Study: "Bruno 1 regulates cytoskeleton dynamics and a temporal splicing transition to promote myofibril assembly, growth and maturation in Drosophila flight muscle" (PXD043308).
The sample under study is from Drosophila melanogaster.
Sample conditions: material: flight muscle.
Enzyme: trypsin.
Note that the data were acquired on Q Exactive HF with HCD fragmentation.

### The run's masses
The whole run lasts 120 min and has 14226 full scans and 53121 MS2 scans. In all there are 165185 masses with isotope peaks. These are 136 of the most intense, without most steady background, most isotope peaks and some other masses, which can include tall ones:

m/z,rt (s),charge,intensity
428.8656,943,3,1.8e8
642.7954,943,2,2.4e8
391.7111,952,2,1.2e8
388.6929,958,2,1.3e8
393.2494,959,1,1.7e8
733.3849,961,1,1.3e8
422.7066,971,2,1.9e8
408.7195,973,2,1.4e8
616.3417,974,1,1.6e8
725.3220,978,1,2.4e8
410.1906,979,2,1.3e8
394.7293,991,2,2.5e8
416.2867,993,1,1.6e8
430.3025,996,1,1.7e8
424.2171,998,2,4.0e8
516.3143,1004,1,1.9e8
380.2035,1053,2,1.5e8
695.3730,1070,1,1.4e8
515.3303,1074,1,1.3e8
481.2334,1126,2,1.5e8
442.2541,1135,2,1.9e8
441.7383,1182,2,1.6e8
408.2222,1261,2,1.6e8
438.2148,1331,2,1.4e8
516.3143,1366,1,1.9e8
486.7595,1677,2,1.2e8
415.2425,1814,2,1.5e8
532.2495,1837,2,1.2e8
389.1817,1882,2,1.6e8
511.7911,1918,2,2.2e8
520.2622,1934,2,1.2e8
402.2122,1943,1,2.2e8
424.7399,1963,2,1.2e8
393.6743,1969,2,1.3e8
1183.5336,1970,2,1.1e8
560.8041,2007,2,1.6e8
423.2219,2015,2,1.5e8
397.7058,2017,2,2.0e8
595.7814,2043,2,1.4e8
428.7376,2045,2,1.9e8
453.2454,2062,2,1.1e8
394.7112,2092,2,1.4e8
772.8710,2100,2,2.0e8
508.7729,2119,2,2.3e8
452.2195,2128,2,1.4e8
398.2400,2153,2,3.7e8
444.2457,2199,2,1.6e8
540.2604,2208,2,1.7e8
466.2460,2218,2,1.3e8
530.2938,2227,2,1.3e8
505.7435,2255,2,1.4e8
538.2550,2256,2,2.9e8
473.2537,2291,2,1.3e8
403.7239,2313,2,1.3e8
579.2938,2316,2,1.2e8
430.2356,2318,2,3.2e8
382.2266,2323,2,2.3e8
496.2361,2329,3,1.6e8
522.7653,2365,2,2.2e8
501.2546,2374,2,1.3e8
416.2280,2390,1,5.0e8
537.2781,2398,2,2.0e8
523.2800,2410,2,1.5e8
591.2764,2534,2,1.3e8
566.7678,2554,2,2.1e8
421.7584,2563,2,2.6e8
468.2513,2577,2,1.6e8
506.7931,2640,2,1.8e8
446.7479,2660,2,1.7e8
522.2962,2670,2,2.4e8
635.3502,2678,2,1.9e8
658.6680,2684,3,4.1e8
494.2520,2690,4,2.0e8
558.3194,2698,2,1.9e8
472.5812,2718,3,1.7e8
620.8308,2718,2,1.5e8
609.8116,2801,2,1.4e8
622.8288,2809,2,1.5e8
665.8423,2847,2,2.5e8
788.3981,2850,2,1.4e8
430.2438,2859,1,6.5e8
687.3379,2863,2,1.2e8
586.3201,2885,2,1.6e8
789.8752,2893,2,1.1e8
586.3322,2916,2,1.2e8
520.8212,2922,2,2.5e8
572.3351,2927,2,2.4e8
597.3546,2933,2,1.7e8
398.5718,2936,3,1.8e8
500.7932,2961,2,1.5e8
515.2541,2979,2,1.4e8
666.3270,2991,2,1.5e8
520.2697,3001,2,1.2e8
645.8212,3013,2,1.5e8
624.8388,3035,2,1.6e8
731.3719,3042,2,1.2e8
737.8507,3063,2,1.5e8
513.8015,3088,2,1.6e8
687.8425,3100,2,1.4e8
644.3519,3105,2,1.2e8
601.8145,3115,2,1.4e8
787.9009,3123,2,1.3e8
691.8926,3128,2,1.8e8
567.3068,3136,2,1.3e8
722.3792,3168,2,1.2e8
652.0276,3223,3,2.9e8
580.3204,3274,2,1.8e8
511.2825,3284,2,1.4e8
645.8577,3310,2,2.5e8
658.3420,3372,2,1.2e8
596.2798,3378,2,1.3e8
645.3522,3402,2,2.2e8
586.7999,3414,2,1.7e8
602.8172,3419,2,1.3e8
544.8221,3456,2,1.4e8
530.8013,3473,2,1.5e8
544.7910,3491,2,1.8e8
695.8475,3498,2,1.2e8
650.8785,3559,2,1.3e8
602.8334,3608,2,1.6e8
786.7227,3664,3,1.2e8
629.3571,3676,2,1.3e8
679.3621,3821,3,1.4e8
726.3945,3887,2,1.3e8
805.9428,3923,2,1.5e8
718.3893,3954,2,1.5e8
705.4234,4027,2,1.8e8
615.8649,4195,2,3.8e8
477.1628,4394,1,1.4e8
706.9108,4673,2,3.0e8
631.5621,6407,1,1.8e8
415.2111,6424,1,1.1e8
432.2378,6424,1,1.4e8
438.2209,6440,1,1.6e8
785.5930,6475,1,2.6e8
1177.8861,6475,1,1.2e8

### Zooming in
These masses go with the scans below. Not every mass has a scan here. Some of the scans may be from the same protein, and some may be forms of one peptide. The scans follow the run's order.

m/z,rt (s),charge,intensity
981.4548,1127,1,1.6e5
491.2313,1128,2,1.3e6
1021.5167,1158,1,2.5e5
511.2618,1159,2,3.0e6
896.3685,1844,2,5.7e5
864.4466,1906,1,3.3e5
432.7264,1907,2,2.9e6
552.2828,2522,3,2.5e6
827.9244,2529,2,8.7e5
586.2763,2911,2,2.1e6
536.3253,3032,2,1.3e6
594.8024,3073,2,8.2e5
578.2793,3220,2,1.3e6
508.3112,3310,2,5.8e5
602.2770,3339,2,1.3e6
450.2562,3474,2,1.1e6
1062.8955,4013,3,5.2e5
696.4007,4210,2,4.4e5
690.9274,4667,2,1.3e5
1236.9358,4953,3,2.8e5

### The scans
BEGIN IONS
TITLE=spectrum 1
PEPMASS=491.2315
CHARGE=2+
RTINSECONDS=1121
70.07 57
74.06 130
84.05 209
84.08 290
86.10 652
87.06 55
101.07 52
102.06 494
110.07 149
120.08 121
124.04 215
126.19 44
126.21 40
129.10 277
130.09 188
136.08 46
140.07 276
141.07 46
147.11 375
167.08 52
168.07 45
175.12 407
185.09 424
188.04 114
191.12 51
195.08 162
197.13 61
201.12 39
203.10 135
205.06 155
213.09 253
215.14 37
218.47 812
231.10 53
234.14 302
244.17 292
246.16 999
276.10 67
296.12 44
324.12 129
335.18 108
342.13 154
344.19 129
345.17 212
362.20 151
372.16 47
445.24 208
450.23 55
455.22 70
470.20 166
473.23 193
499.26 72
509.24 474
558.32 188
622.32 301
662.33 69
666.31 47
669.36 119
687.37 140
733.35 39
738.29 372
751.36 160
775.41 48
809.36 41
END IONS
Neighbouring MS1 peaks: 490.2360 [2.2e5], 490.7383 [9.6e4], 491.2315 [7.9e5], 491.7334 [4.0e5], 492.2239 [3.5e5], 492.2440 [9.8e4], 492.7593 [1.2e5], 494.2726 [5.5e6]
Matched peaks:
y1: 147.11
y2: 234.14
y3: 362.20
y4: 509.24
y5: 622.32
y6: 751.36
b2: 231.10
y1-H2O: 129.10
y1-NH3: 130.09
y3-H2O: 344.19
y3-NH3: 345.17
y4-CH4SO: 445.24
y5-CH4SO: 558.32
y6-CH4SO: 687.37
y6-H2O: 733.35
b2-H2O: 213.09
b3-H2O: 342.13
b4-H2O: 455.22
a1: 102.06
a2: 203.10
imm. T: 74.06
imm. E-H2O: 84.05
imm. K-NH3: 84.08
imm. L/I: 86.10
imm. Q: 101.07
ID: ETELM(+15.99)QSK
Conf.: very strong, 99%
Competing matches: n/a
Protein: Large ribosomal subunit protein bL32m (mRpL32, Q9V9Z1)

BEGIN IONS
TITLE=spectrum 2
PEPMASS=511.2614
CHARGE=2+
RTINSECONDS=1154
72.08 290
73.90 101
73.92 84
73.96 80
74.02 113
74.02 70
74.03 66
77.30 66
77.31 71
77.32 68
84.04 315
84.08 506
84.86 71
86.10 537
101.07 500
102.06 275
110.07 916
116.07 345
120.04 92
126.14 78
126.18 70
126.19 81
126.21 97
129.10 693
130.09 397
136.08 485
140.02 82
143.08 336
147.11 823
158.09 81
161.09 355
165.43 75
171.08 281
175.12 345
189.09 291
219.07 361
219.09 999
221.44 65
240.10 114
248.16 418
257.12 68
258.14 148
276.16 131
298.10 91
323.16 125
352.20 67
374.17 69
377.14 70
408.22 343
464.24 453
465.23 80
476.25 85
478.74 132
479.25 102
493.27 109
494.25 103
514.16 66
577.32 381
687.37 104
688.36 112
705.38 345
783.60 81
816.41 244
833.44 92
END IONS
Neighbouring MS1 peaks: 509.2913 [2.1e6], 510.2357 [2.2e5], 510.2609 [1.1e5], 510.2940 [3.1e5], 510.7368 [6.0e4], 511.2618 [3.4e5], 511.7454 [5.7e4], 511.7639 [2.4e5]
Matched peaks:
y1: 147.11
y2: 248.16
y4: 464.24
y5: 577.32
y6: 705.38
y7: 833.44
b2: 189.09
y1-H2O: 129.10
y1-NH3: 130.09
y6-H2O: 687.37
y7-NH3: 816.41
y7-H2O²⁺: 408.22
b2-H2O: 171.08
a2: 161.09
imm. E-H2O: 84.04
imm. K-NH3: 84.08
imm. L/I: 86.10
imm. Q: 101.07
imm. E: 102.06
ID: STQQLSETK
Conf.: very strong, 99%
Competing matches: n/a
Protein: Large ribosomal subunit protein bL32m (mRpL32, Q9V9Z1)

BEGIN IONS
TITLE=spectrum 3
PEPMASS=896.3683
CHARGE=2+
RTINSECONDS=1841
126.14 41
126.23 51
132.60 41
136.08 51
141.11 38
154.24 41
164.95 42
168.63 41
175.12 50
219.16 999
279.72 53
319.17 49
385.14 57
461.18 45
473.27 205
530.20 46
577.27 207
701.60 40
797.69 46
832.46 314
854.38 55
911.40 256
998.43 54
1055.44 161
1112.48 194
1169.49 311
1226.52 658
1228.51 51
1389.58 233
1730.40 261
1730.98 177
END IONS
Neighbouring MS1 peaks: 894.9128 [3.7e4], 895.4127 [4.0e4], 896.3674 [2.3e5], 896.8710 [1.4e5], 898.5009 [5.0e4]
Matched peaks:
y1: 175.12
y3: 319.17
y7: 577.27
y10: 854.38
y11: 911.40
y12: 998.43
y13: 1055.44
y14: 1112.48
y15: 1169.49
y16: 1226.52
y17: 1389.58
b6-H2O: 385.14
imm. Y: 136.08
ID: GGSGGSYGGGGSGGGYGGGSGSR
Conf.: very strong, 99%
Competing matches: n/a
Protein: Keratin, type I cytoskeletal 9 (KRT9, P35527, Homo sapiens) (or a close relative), a common contaminant

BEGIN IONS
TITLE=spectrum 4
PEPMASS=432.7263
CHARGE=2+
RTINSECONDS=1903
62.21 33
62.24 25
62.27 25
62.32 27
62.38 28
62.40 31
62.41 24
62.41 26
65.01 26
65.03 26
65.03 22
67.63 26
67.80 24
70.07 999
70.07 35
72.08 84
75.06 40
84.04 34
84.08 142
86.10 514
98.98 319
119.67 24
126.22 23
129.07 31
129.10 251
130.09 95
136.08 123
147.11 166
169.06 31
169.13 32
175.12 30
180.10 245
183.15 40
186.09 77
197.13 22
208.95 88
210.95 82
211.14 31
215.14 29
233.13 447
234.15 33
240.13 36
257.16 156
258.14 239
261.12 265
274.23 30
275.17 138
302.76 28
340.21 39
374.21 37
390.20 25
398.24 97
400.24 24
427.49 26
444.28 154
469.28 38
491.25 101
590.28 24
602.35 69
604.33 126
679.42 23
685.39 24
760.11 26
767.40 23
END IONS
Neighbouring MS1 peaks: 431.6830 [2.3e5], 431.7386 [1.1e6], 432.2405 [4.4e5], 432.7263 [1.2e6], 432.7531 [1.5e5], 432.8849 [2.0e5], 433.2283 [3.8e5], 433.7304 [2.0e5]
Matched peaks:
y1: 147.11
y2: 275.17
y3: 390.20
y4: 491.25
y5: 604.33
y6: 767.40
b2: 261.12
b3: 374.21
b5: 590.28
y1-H2O: 129.10
y1-NH3: 130.09
y2-H2O: 257.16
y2-NH3: 258.14
a2: 233.13
int(LT-H2O): 197.13
int(LT): 215.14
imm. P: 70.07
imm. Q-NH3: 84.04
imm. K-NH3: 84.08
imm. L/I: 86.10
imm. Y: 136.08
ID: PYLTDQK
Conf.: very strong, 99%
Competing matches: n/a
Protein: Large ribosomal subunit protein mL38 (mRpL38, Q9VY48)

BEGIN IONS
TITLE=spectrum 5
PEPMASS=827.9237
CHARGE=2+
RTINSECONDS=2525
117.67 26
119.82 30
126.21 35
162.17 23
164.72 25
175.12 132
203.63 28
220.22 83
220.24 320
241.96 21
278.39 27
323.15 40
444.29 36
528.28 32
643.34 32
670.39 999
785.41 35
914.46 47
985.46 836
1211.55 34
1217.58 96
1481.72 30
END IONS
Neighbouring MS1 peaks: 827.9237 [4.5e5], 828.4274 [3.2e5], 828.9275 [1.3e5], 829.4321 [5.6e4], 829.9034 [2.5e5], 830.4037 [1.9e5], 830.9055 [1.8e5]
Matched peaks:
y1: 175.12
y4: 444.29
y6: 670.39
y7: 785.41
y8: 914.46
b4: 528.28
b8: 985.46
b10: 1211.55
ID: IREENVEDPEVVAR
Conf.: strong, 90%
Competing matches: n/a
Protein: Large ribosomal subunit protein mL38 (mRpL38, Q9VY48)

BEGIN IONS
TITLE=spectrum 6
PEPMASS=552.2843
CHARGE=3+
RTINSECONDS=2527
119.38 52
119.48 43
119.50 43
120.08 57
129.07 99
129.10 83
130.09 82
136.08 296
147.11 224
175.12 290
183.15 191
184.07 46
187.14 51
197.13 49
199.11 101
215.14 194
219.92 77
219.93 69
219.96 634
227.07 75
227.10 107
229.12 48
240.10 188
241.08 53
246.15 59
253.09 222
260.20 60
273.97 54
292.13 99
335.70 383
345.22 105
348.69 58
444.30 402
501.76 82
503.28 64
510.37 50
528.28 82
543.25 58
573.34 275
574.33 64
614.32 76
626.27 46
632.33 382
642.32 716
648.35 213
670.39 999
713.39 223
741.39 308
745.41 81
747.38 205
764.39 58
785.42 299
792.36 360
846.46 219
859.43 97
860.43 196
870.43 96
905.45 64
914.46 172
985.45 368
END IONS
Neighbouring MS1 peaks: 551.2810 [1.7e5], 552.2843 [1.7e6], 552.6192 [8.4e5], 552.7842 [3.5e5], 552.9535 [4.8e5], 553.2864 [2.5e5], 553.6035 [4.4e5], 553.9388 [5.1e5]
The same neutral mass as scan 5, in a different charge state and at about the same time. Recurring here: scan 5's b4, b8, y1, y4, y6, y7 and y8.
Matched peaks:
y1: 175.12
y2: 246.15
y3: 345.22
y4: 444.30
y5: 573.34
y6: 670.39
y6²⁺: 335.70
y7: 785.42
y8: 914.46
b4: 528.28
b5: 642.32
b6: 741.39
b7: 870.43
b8: 985.45
a6: 713.39
int(PE-CO): 199.11
int(PE): 227.10
int(VE): 229.12
ID: IREENVEDPEVVAR
Conf.: very strong, 99%
Competing matches: n/a
Protein: Large ribosomal subunit protein mL38 (mRpL38, Q9VY48)

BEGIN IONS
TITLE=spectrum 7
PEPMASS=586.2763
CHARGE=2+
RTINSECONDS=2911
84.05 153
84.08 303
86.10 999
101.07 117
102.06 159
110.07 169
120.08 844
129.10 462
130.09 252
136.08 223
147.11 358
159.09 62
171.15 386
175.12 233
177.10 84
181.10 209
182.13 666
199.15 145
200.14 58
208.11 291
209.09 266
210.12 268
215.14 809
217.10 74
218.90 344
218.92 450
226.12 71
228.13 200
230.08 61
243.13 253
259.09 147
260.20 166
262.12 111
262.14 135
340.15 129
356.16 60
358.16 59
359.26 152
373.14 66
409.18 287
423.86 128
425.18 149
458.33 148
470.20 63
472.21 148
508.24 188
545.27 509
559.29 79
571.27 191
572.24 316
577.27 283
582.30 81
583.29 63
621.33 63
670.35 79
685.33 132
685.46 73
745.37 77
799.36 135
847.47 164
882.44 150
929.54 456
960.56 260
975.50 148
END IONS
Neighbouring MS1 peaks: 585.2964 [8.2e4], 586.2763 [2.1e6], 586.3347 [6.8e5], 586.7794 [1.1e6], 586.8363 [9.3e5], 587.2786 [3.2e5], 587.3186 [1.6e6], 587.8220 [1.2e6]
Matched peaks:
y1: 147.11
y2: 262.14
y3: 409.18
y4: 572.24
y5: 685.33
y6: 799.36
b2: 226.12
y1-H2O: 129.10
y1-NH3: 130.09
y4-CH4SO: 508.24
y5-CH4SO: 621.33
y7-CH4SO: 882.44
b2-H2O: 208.11
b2-NH3: 209.09
b3-NH3: 356.16
b4-NH3: 470.20
b5-H2O: 582.30
b5-NH3: 583.29
b6-H2O: 745.37
a1: 101.07
precursor-H2O²⁺: 577.27
imm. Q-NH3: 84.05
imm. K-NH3: 84.08
imm. L/I: 86.10
imm. F: 120.08
imm. Y: 136.08
ID: QPFNLYM(+15.99)DK
Conf.: very strong, 99%
Competing matches: n/a
Protein: Large ribosomal subunit protein mL38 (mRpL38, Q9VY48)
Probably co-isolated: LEDEQVVVLK (2+, m/z 586.33): b2 243.13, y2 260.20, b3 358.16, y3 359.26, y4 458.33, y8 929.54

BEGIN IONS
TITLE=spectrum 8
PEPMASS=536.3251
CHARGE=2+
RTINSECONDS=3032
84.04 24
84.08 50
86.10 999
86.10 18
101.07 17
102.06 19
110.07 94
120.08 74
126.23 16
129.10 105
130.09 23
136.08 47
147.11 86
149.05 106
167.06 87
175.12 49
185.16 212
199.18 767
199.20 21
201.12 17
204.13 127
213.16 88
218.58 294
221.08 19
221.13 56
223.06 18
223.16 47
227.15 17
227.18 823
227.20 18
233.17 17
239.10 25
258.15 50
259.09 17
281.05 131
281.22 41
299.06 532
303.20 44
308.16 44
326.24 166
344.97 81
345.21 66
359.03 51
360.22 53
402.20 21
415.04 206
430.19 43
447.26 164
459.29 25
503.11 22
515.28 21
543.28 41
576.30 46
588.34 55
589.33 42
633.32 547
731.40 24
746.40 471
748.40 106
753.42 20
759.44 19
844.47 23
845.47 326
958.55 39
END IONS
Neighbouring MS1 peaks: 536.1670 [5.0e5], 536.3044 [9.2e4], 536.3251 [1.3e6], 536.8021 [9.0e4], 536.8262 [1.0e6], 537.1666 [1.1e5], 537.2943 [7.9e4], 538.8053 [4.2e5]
Matched peaks:
y1: 147.11
y2: 204.13
y3: 303.20
y4: 360.22
y5: 447.26
y6: 576.30
y7: 633.32
y8: 746.40
y9: 845.47
y10: 958.55
b2: 227.18
b3: 326.24
y1-H2O: 129.10
y1-NH3: 130.09
y7-H2O²⁺: 308.16
a2: 199.18
int(LV-CO): 185.16
int(LV): 213.16
imm. E-H2O: 84.04
imm. K-NH3: 84.08
imm. L/I: 86.10
imm. E: 102.06
ID: LLVIGESGVGK
Conf.: very strong, 99%
Competing matches: n/a
Protein: Rab-related protein 4 (Rab18, O18337)

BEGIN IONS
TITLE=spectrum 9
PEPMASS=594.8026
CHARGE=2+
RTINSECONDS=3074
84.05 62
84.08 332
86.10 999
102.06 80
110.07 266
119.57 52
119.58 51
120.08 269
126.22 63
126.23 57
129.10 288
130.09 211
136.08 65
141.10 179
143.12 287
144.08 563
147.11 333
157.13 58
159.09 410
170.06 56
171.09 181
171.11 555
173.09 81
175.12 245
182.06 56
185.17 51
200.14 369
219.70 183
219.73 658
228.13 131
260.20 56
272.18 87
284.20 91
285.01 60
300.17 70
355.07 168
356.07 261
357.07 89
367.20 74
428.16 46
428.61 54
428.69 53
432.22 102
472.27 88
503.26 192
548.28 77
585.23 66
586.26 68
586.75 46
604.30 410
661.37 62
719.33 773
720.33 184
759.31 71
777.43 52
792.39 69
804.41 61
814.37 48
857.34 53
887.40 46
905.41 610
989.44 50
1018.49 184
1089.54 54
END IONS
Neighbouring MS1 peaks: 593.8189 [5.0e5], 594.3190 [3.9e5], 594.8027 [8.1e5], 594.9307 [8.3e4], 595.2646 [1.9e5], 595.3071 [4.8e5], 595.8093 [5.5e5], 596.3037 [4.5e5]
Matched peaks:
y1: 175.12
y4: 432.22
y5: 503.26
y6: 604.30
y7: 719.33
y8: 905.41
y9: 1018.49
y10: 1089.54
b2: 171.11
b3: 284.20
y8-H2O: 887.40
a2: 143.12
int(TA): 173.09
int(LW-CO): 272.18
int(LW): 300.17
imm. E-H2O: 84.05
imm. L/I: 86.10
imm. E: 102.06
imm. W: 159.09
ID: VALWDTAGAER
Conf.: very strong, 99%
Competing matches: n/a
Protein: Rab-related protein 4 (Rab18, O18337)

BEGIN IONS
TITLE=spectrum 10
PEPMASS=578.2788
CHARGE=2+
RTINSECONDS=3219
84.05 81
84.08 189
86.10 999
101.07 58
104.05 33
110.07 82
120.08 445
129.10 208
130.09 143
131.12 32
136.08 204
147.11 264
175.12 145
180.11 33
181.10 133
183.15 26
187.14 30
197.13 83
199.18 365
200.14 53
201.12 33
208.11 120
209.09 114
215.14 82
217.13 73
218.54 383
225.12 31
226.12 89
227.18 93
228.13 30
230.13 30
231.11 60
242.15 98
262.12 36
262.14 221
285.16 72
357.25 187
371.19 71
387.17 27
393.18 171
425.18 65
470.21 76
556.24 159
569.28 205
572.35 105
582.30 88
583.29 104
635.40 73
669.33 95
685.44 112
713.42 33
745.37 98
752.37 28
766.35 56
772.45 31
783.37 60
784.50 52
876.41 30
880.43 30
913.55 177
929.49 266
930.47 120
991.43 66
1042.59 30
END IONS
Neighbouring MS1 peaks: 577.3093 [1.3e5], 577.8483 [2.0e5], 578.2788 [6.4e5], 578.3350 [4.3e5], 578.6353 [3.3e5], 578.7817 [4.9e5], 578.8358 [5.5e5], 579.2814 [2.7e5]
Against scan 7, the neutral mass is about 15.99 Da lighter. Shared peaks include scan 7's b2, y1 and y2. Shifted by that mass: scan 7's y3 to 393.18, y4 to 556.24, y5 to 669.33, y6 to 783.37.
Matched peaks:
y1: 147.11
y2: 262.14
y3: 393.18
y4: 556.24
y5: 669.33
y6: 783.37
b2: 226.12
y1-H2O: 129.10
y1-NH3: 130.09
y6-NH3: 766.35
b2-H2O: 208.11
b2-NH3: 209.09
b4-NH3: 470.21
b5-H2O: 582.30
b5-NH3: 583.29
b6-H2O: 745.37
b7-H2O: 876.41
b8-H2O: 991.43
a1: 101.07
precursor-H2O²⁺: 569.28
int(NL-CO): 200.14
int(NL): 228.13
int(FN): 262.12
imm. Q-NH3: 84.05
imm. K-NH3: 84.08
imm. L/I: 86.10
imm. M: 104.05
imm. F: 120.08
imm. Y: 136.08
ID: QPFNLYMDK
Conf.: very strong, 99%
Competing matches: n/a
Protein: Large ribosomal subunit protein mL38 (mRpL38, Q9VY48)

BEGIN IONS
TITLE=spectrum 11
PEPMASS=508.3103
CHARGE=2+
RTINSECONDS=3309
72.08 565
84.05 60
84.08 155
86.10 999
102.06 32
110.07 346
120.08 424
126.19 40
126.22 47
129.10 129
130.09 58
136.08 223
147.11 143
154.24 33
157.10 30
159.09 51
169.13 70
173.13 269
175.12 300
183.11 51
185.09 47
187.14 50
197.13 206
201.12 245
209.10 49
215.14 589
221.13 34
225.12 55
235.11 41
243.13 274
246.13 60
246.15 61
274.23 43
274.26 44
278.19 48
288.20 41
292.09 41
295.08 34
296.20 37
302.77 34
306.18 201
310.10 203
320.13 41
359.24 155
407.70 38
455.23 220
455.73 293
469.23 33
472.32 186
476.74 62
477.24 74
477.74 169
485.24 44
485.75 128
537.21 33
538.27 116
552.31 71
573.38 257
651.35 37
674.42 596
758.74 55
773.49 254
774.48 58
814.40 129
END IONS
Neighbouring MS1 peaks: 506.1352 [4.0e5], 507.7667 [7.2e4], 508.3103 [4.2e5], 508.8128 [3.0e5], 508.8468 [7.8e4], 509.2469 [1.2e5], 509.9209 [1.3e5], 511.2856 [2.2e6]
Matched peaks:
y1: 175.12
y2: 246.15
y3: 359.24
y4: 472.32
y5: 573.38
y6: 674.42
y7: 773.49
b2: 243.13
y5-H2O²⁺: 278.19
b2-H2O: 225.12
a1: 102.06
a2: 215.14
int(VT-CO): 173.13
int(VT-H2O): 183.11
int(VT): 201.12
imm. V: 72.08
imm. E-H2O: 84.05
imm. L/I: 86.10
ID: ELVTTILAR
Conf.: very strong, 99%
Competing matches: n/a
Protein: AP complex subunit sigma (AP-1sigma, Q9GQM8)

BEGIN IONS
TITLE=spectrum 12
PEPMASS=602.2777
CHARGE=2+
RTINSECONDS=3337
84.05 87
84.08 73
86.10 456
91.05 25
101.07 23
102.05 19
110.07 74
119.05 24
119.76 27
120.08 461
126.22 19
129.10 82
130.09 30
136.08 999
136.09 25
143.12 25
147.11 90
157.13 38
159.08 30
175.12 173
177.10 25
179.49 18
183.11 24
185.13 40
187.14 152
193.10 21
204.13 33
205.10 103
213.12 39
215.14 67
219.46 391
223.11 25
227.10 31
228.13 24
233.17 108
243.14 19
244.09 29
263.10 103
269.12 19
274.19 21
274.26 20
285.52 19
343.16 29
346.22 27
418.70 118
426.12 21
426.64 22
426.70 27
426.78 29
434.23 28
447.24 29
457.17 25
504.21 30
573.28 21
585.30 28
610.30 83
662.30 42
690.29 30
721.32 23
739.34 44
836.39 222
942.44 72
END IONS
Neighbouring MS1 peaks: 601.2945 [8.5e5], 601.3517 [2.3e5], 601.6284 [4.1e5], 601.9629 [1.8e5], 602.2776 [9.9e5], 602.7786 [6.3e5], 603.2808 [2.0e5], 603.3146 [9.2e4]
Matched peaks:
y1: 147.11
y3: 447.24
y4: 610.30
y5: 739.34
y6: 836.39
y6²⁺: 418.70
b2: 205.10
y1-H2O: 129.10
y1-NH3: 130.09
y5-H2O: 721.32
a2: 177.10
int(PE): 227.10
int(PEYN): 504.21
int(PEYNW): 690.29
imm. E-H2O: 84.05
imm. K-NH3: 84.08
imm. E: 102.05
imm. F: 120.08
imm. Y: 136.08
ID: FGYPEYNWK
Conf.: very strong, 99%
Competing matches: n/a
Protein: Large ribosomal subunit protein bL32m (mRpL32, Q9V9Z1)

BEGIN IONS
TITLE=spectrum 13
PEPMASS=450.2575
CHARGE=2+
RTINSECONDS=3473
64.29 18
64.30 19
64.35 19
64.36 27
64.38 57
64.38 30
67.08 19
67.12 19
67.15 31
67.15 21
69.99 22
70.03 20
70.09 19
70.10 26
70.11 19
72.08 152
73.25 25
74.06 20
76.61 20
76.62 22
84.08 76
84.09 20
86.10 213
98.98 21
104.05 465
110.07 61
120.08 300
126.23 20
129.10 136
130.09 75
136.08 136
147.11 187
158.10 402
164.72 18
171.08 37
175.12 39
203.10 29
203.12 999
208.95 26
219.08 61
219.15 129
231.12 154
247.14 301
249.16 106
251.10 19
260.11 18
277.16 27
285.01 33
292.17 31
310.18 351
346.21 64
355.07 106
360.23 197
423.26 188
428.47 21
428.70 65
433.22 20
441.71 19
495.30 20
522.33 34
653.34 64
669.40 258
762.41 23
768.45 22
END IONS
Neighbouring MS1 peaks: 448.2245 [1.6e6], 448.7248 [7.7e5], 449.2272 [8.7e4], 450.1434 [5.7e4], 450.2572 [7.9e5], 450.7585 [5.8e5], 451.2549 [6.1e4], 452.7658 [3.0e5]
Matched peaks:
y1: 147.11
y2: 310.18
y3: 423.26
y4: 522.33
y5: 669.40
b2: 231.12
y1-H2O: 129.10
y1-NH3: 130.09
y2-H2O: 292.17
a2: 203.12
int(VF-CO): 219.15
int(VF): 247.14
int(LY-CO): 249.16
int(LY): 277.16
int(VFV): 346.21
int(FVL): 360.23
imm. V: 72.08
imm. K-NH3: 84.08
imm. L/I: 86.10
imm. M: 104.05
imm. F: 120.08
imm. Y: 136.08
ID: MVFVLYK
Conf.: very strong, 99%
Competing matches: n/a
Protein: Large ribosomal subunit protein mL38 (mRpL38, Q9VY48)

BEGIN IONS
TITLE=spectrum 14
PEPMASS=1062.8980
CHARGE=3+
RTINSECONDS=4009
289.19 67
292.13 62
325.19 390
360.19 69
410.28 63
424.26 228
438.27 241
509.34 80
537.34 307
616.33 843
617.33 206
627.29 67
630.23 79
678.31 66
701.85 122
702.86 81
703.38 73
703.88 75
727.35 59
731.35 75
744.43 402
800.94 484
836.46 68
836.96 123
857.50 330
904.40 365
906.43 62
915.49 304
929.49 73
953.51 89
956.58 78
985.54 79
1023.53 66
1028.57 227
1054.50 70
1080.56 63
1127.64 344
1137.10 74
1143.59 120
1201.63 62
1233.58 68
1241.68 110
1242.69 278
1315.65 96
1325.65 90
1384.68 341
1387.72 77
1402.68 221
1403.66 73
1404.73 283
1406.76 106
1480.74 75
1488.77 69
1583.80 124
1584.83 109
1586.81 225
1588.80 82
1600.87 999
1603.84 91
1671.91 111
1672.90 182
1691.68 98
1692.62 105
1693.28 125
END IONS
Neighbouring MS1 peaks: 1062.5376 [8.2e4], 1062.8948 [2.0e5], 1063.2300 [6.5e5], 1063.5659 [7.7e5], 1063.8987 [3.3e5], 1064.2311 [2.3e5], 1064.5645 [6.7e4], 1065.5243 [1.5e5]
Matched peaks:
y3: 289.19
y6: 616.33
y7: 744.43
y8: 857.50
y9: 956.58
y11: 1127.64
y12: 1241.68
y13: 1404.73
y13²⁺: 702.86
y15: 1600.87
y15²⁺: 800.94
y16: 1671.91
y16²⁺: 836.46
y25²⁺: 1325.65
b4: 424.26
b5: 537.34
b8: 915.49
b9: 1028.57
b10: 1143.59
b12: 1315.65
b13: 1402.68
b15: 1586.81
y13-NH3: 1387.72
b13-H2O: 1384.68
a5: 509.34
int(YQ): 292.13
int(PLN): 325.19
int(PVY): 360.19
int(PLNI): 438.27
y16²⁺ iso1: 836.96
ID: VPLNISYQLDGDSLAPVYNGNVIKPTEAAK
Conf.: very strong, 98%
Competing matches: n/a
Protein: Large ribosomal subunit protein mL38 (mRpL38, Q9VY48)

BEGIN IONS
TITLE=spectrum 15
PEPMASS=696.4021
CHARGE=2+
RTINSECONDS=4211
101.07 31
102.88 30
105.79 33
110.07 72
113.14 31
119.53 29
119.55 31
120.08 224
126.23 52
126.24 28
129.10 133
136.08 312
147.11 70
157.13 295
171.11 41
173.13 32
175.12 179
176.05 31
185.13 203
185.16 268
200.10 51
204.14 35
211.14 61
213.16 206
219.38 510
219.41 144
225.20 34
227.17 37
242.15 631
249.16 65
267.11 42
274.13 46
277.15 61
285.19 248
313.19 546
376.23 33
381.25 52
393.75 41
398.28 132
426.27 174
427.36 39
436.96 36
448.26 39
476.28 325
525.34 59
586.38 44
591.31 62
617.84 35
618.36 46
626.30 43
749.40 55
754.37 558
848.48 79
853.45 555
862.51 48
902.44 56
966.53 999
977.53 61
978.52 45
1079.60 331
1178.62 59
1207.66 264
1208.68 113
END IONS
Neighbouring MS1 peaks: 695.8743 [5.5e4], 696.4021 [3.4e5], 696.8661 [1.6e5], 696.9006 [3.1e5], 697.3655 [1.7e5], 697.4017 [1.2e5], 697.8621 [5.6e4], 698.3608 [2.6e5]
Matched peaks:
y1: 175.12
y4: 476.28
y5: 591.31
y6: 754.37
y7: 853.45
y8: 966.53
y9: 1079.60
y11: 1207.66
b2: 185.13
b3: 242.15
b4: 313.19
b5: 426.27
a2: 157.13
a4: 285.19
a5: 398.28
int(LG): 171.11
int(LV-CO): 185.16
int(LV): 213.16
int(IL): 227.17
imm. Y: 136.08
ID: ALGAILVYDITSR
Conf.: very strong, 99%
Competing matches: n/a
Protein: Rab-related protein 4 (Rab18, O18337)

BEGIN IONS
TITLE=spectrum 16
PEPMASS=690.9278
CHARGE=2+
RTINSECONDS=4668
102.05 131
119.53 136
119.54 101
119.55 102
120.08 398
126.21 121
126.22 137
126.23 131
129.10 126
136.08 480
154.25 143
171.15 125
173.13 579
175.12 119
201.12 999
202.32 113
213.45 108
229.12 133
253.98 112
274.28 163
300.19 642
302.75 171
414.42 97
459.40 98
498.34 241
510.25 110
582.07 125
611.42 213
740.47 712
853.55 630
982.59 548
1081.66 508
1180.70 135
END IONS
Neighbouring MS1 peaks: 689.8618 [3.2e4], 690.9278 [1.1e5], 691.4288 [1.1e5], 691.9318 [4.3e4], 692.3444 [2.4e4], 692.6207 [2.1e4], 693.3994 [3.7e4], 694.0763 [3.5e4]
Matched peaks:
y1: 175.12
y4: 498.34
y5: 611.42
y6: 740.47
y7: 853.55
y8: 982.59
y9: 1081.66
b2: 201.12
b3: 300.19
a2: 173.13
int(VE): 229.12
imm. E: 102.05
ID: SLVVEIELPLLR
Conf.: very strong, 99%
Competing matches: n/a
Protein: Protein kintoun (Nop17l, Q0E9G3)

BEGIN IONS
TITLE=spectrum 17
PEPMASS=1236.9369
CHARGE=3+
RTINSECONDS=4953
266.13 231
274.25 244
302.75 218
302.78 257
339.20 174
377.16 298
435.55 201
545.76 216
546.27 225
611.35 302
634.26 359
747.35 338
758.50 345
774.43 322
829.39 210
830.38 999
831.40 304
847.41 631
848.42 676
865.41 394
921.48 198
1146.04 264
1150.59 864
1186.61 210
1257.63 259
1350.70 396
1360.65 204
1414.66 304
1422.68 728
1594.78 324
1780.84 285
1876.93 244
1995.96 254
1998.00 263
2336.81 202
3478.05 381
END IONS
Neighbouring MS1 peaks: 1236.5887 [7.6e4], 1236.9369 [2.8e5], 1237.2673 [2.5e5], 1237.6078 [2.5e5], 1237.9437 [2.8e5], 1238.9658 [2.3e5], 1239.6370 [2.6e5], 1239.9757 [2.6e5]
Matched peaks:
y5: 611.35
y7: 921.48
y9: 1150.59
y11: 1350.70
y13: 1594.78
y14: 1780.84
y16: 1995.96
b2: 266.13
b7: 865.41
b10²⁺: 545.76
b3-NH3: 377.16
b5-NH3: 634.26
b6-NH3: 747.35
b7-H2O: 847.41
b11-NH3: 1186.61
b12-NH3: 1257.63
b15-NH3²⁺: 848.42
b10²⁺ iso1: 546.27
ID: QHQEQLTPAGLAFYQTNWDESLTQFYHDVLK via the M+1 peak
Conf.: weak, 50%
Competing matches: QHQEQLTPAGLAFYQTN(+0.98)WDESLTQFYHDVLK [very weak, 25%]; QHQEQLTPAGLAFYQ(+0.98)TNWDESLTQFYHDVLK [very weak, 15%]
Protein: Large ribosomal subunit protein mL38 (mRpL38, Q9VY48)

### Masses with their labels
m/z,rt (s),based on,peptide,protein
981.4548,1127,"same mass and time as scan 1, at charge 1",ETELM(+15.99)QSK,mRpL32
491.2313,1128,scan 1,ETELM(+15.99)QSK,mRpL32
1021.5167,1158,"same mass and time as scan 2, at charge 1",STQQLSETK,mRpL32
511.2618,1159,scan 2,STQQLSETK,mRpL32
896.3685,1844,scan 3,GGSGGSYGGGGSGGGYGGGSGSR,"KRT9 of Homo sapiens (or a close relative), a contaminant"
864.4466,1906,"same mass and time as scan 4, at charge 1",PYLTDQK,mRpL38
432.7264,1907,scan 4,PYLTDQK,mRpL38
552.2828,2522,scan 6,IREENVEDPEVVAR,mRpL38
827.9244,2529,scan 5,IREENVEDPEVVAR,mRpL38
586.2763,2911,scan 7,QPFNLYM(+15.99)DK,mRpL38
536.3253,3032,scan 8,LLVIGESGVGK,Rab18
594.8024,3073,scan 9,VALWDTAGAER,Rab18
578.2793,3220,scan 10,QPFNLYMDK,mRpL38
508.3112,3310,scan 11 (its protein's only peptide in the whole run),ELVTTILAR,AP-1sigma (rests on one peptide)
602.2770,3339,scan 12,FGYPEYNWK,mRpL32
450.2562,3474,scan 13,MVFVLYK,mRpL38
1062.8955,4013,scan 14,VPLNISYQLDGDSLAPVYNGNVIKPTEAAK,mRpL38
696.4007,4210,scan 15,ALGAILVYDITSR,Rab18
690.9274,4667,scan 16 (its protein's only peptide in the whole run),SLVVEIELPLLR,Nop17l (rests on one peptide)
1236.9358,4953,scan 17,QHQEQLTPAGLAFYQTNWDESLTQFYHDVLK via the M+1 peak (uncertain),mRpL38

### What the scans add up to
- Scans 1, 2 and 12: 3 peptides of Large ribosomal subunit protein bL32m (mRpL32, Q9V9Z1). These scans cover residues 76-84, 118-125 and 179-187 of its 195 residues.
- Scans 4, 5, 6, 7, 10, 13, 14 and 17: 6 peptides of Large ribosomal subunit protein mL38 (mRpL38, Q9VY48). These scans cover residues 49-62, 146-175, 253-259, 292-322, 335-341 and 347-355 of its 416 residues.
- Scans 8, 9 and 15: 3 peptides of Rab-related protein 4 (Rab18, O18337). These scans cover residues 8-18, 56-66 and 78-90 of its 197 residues.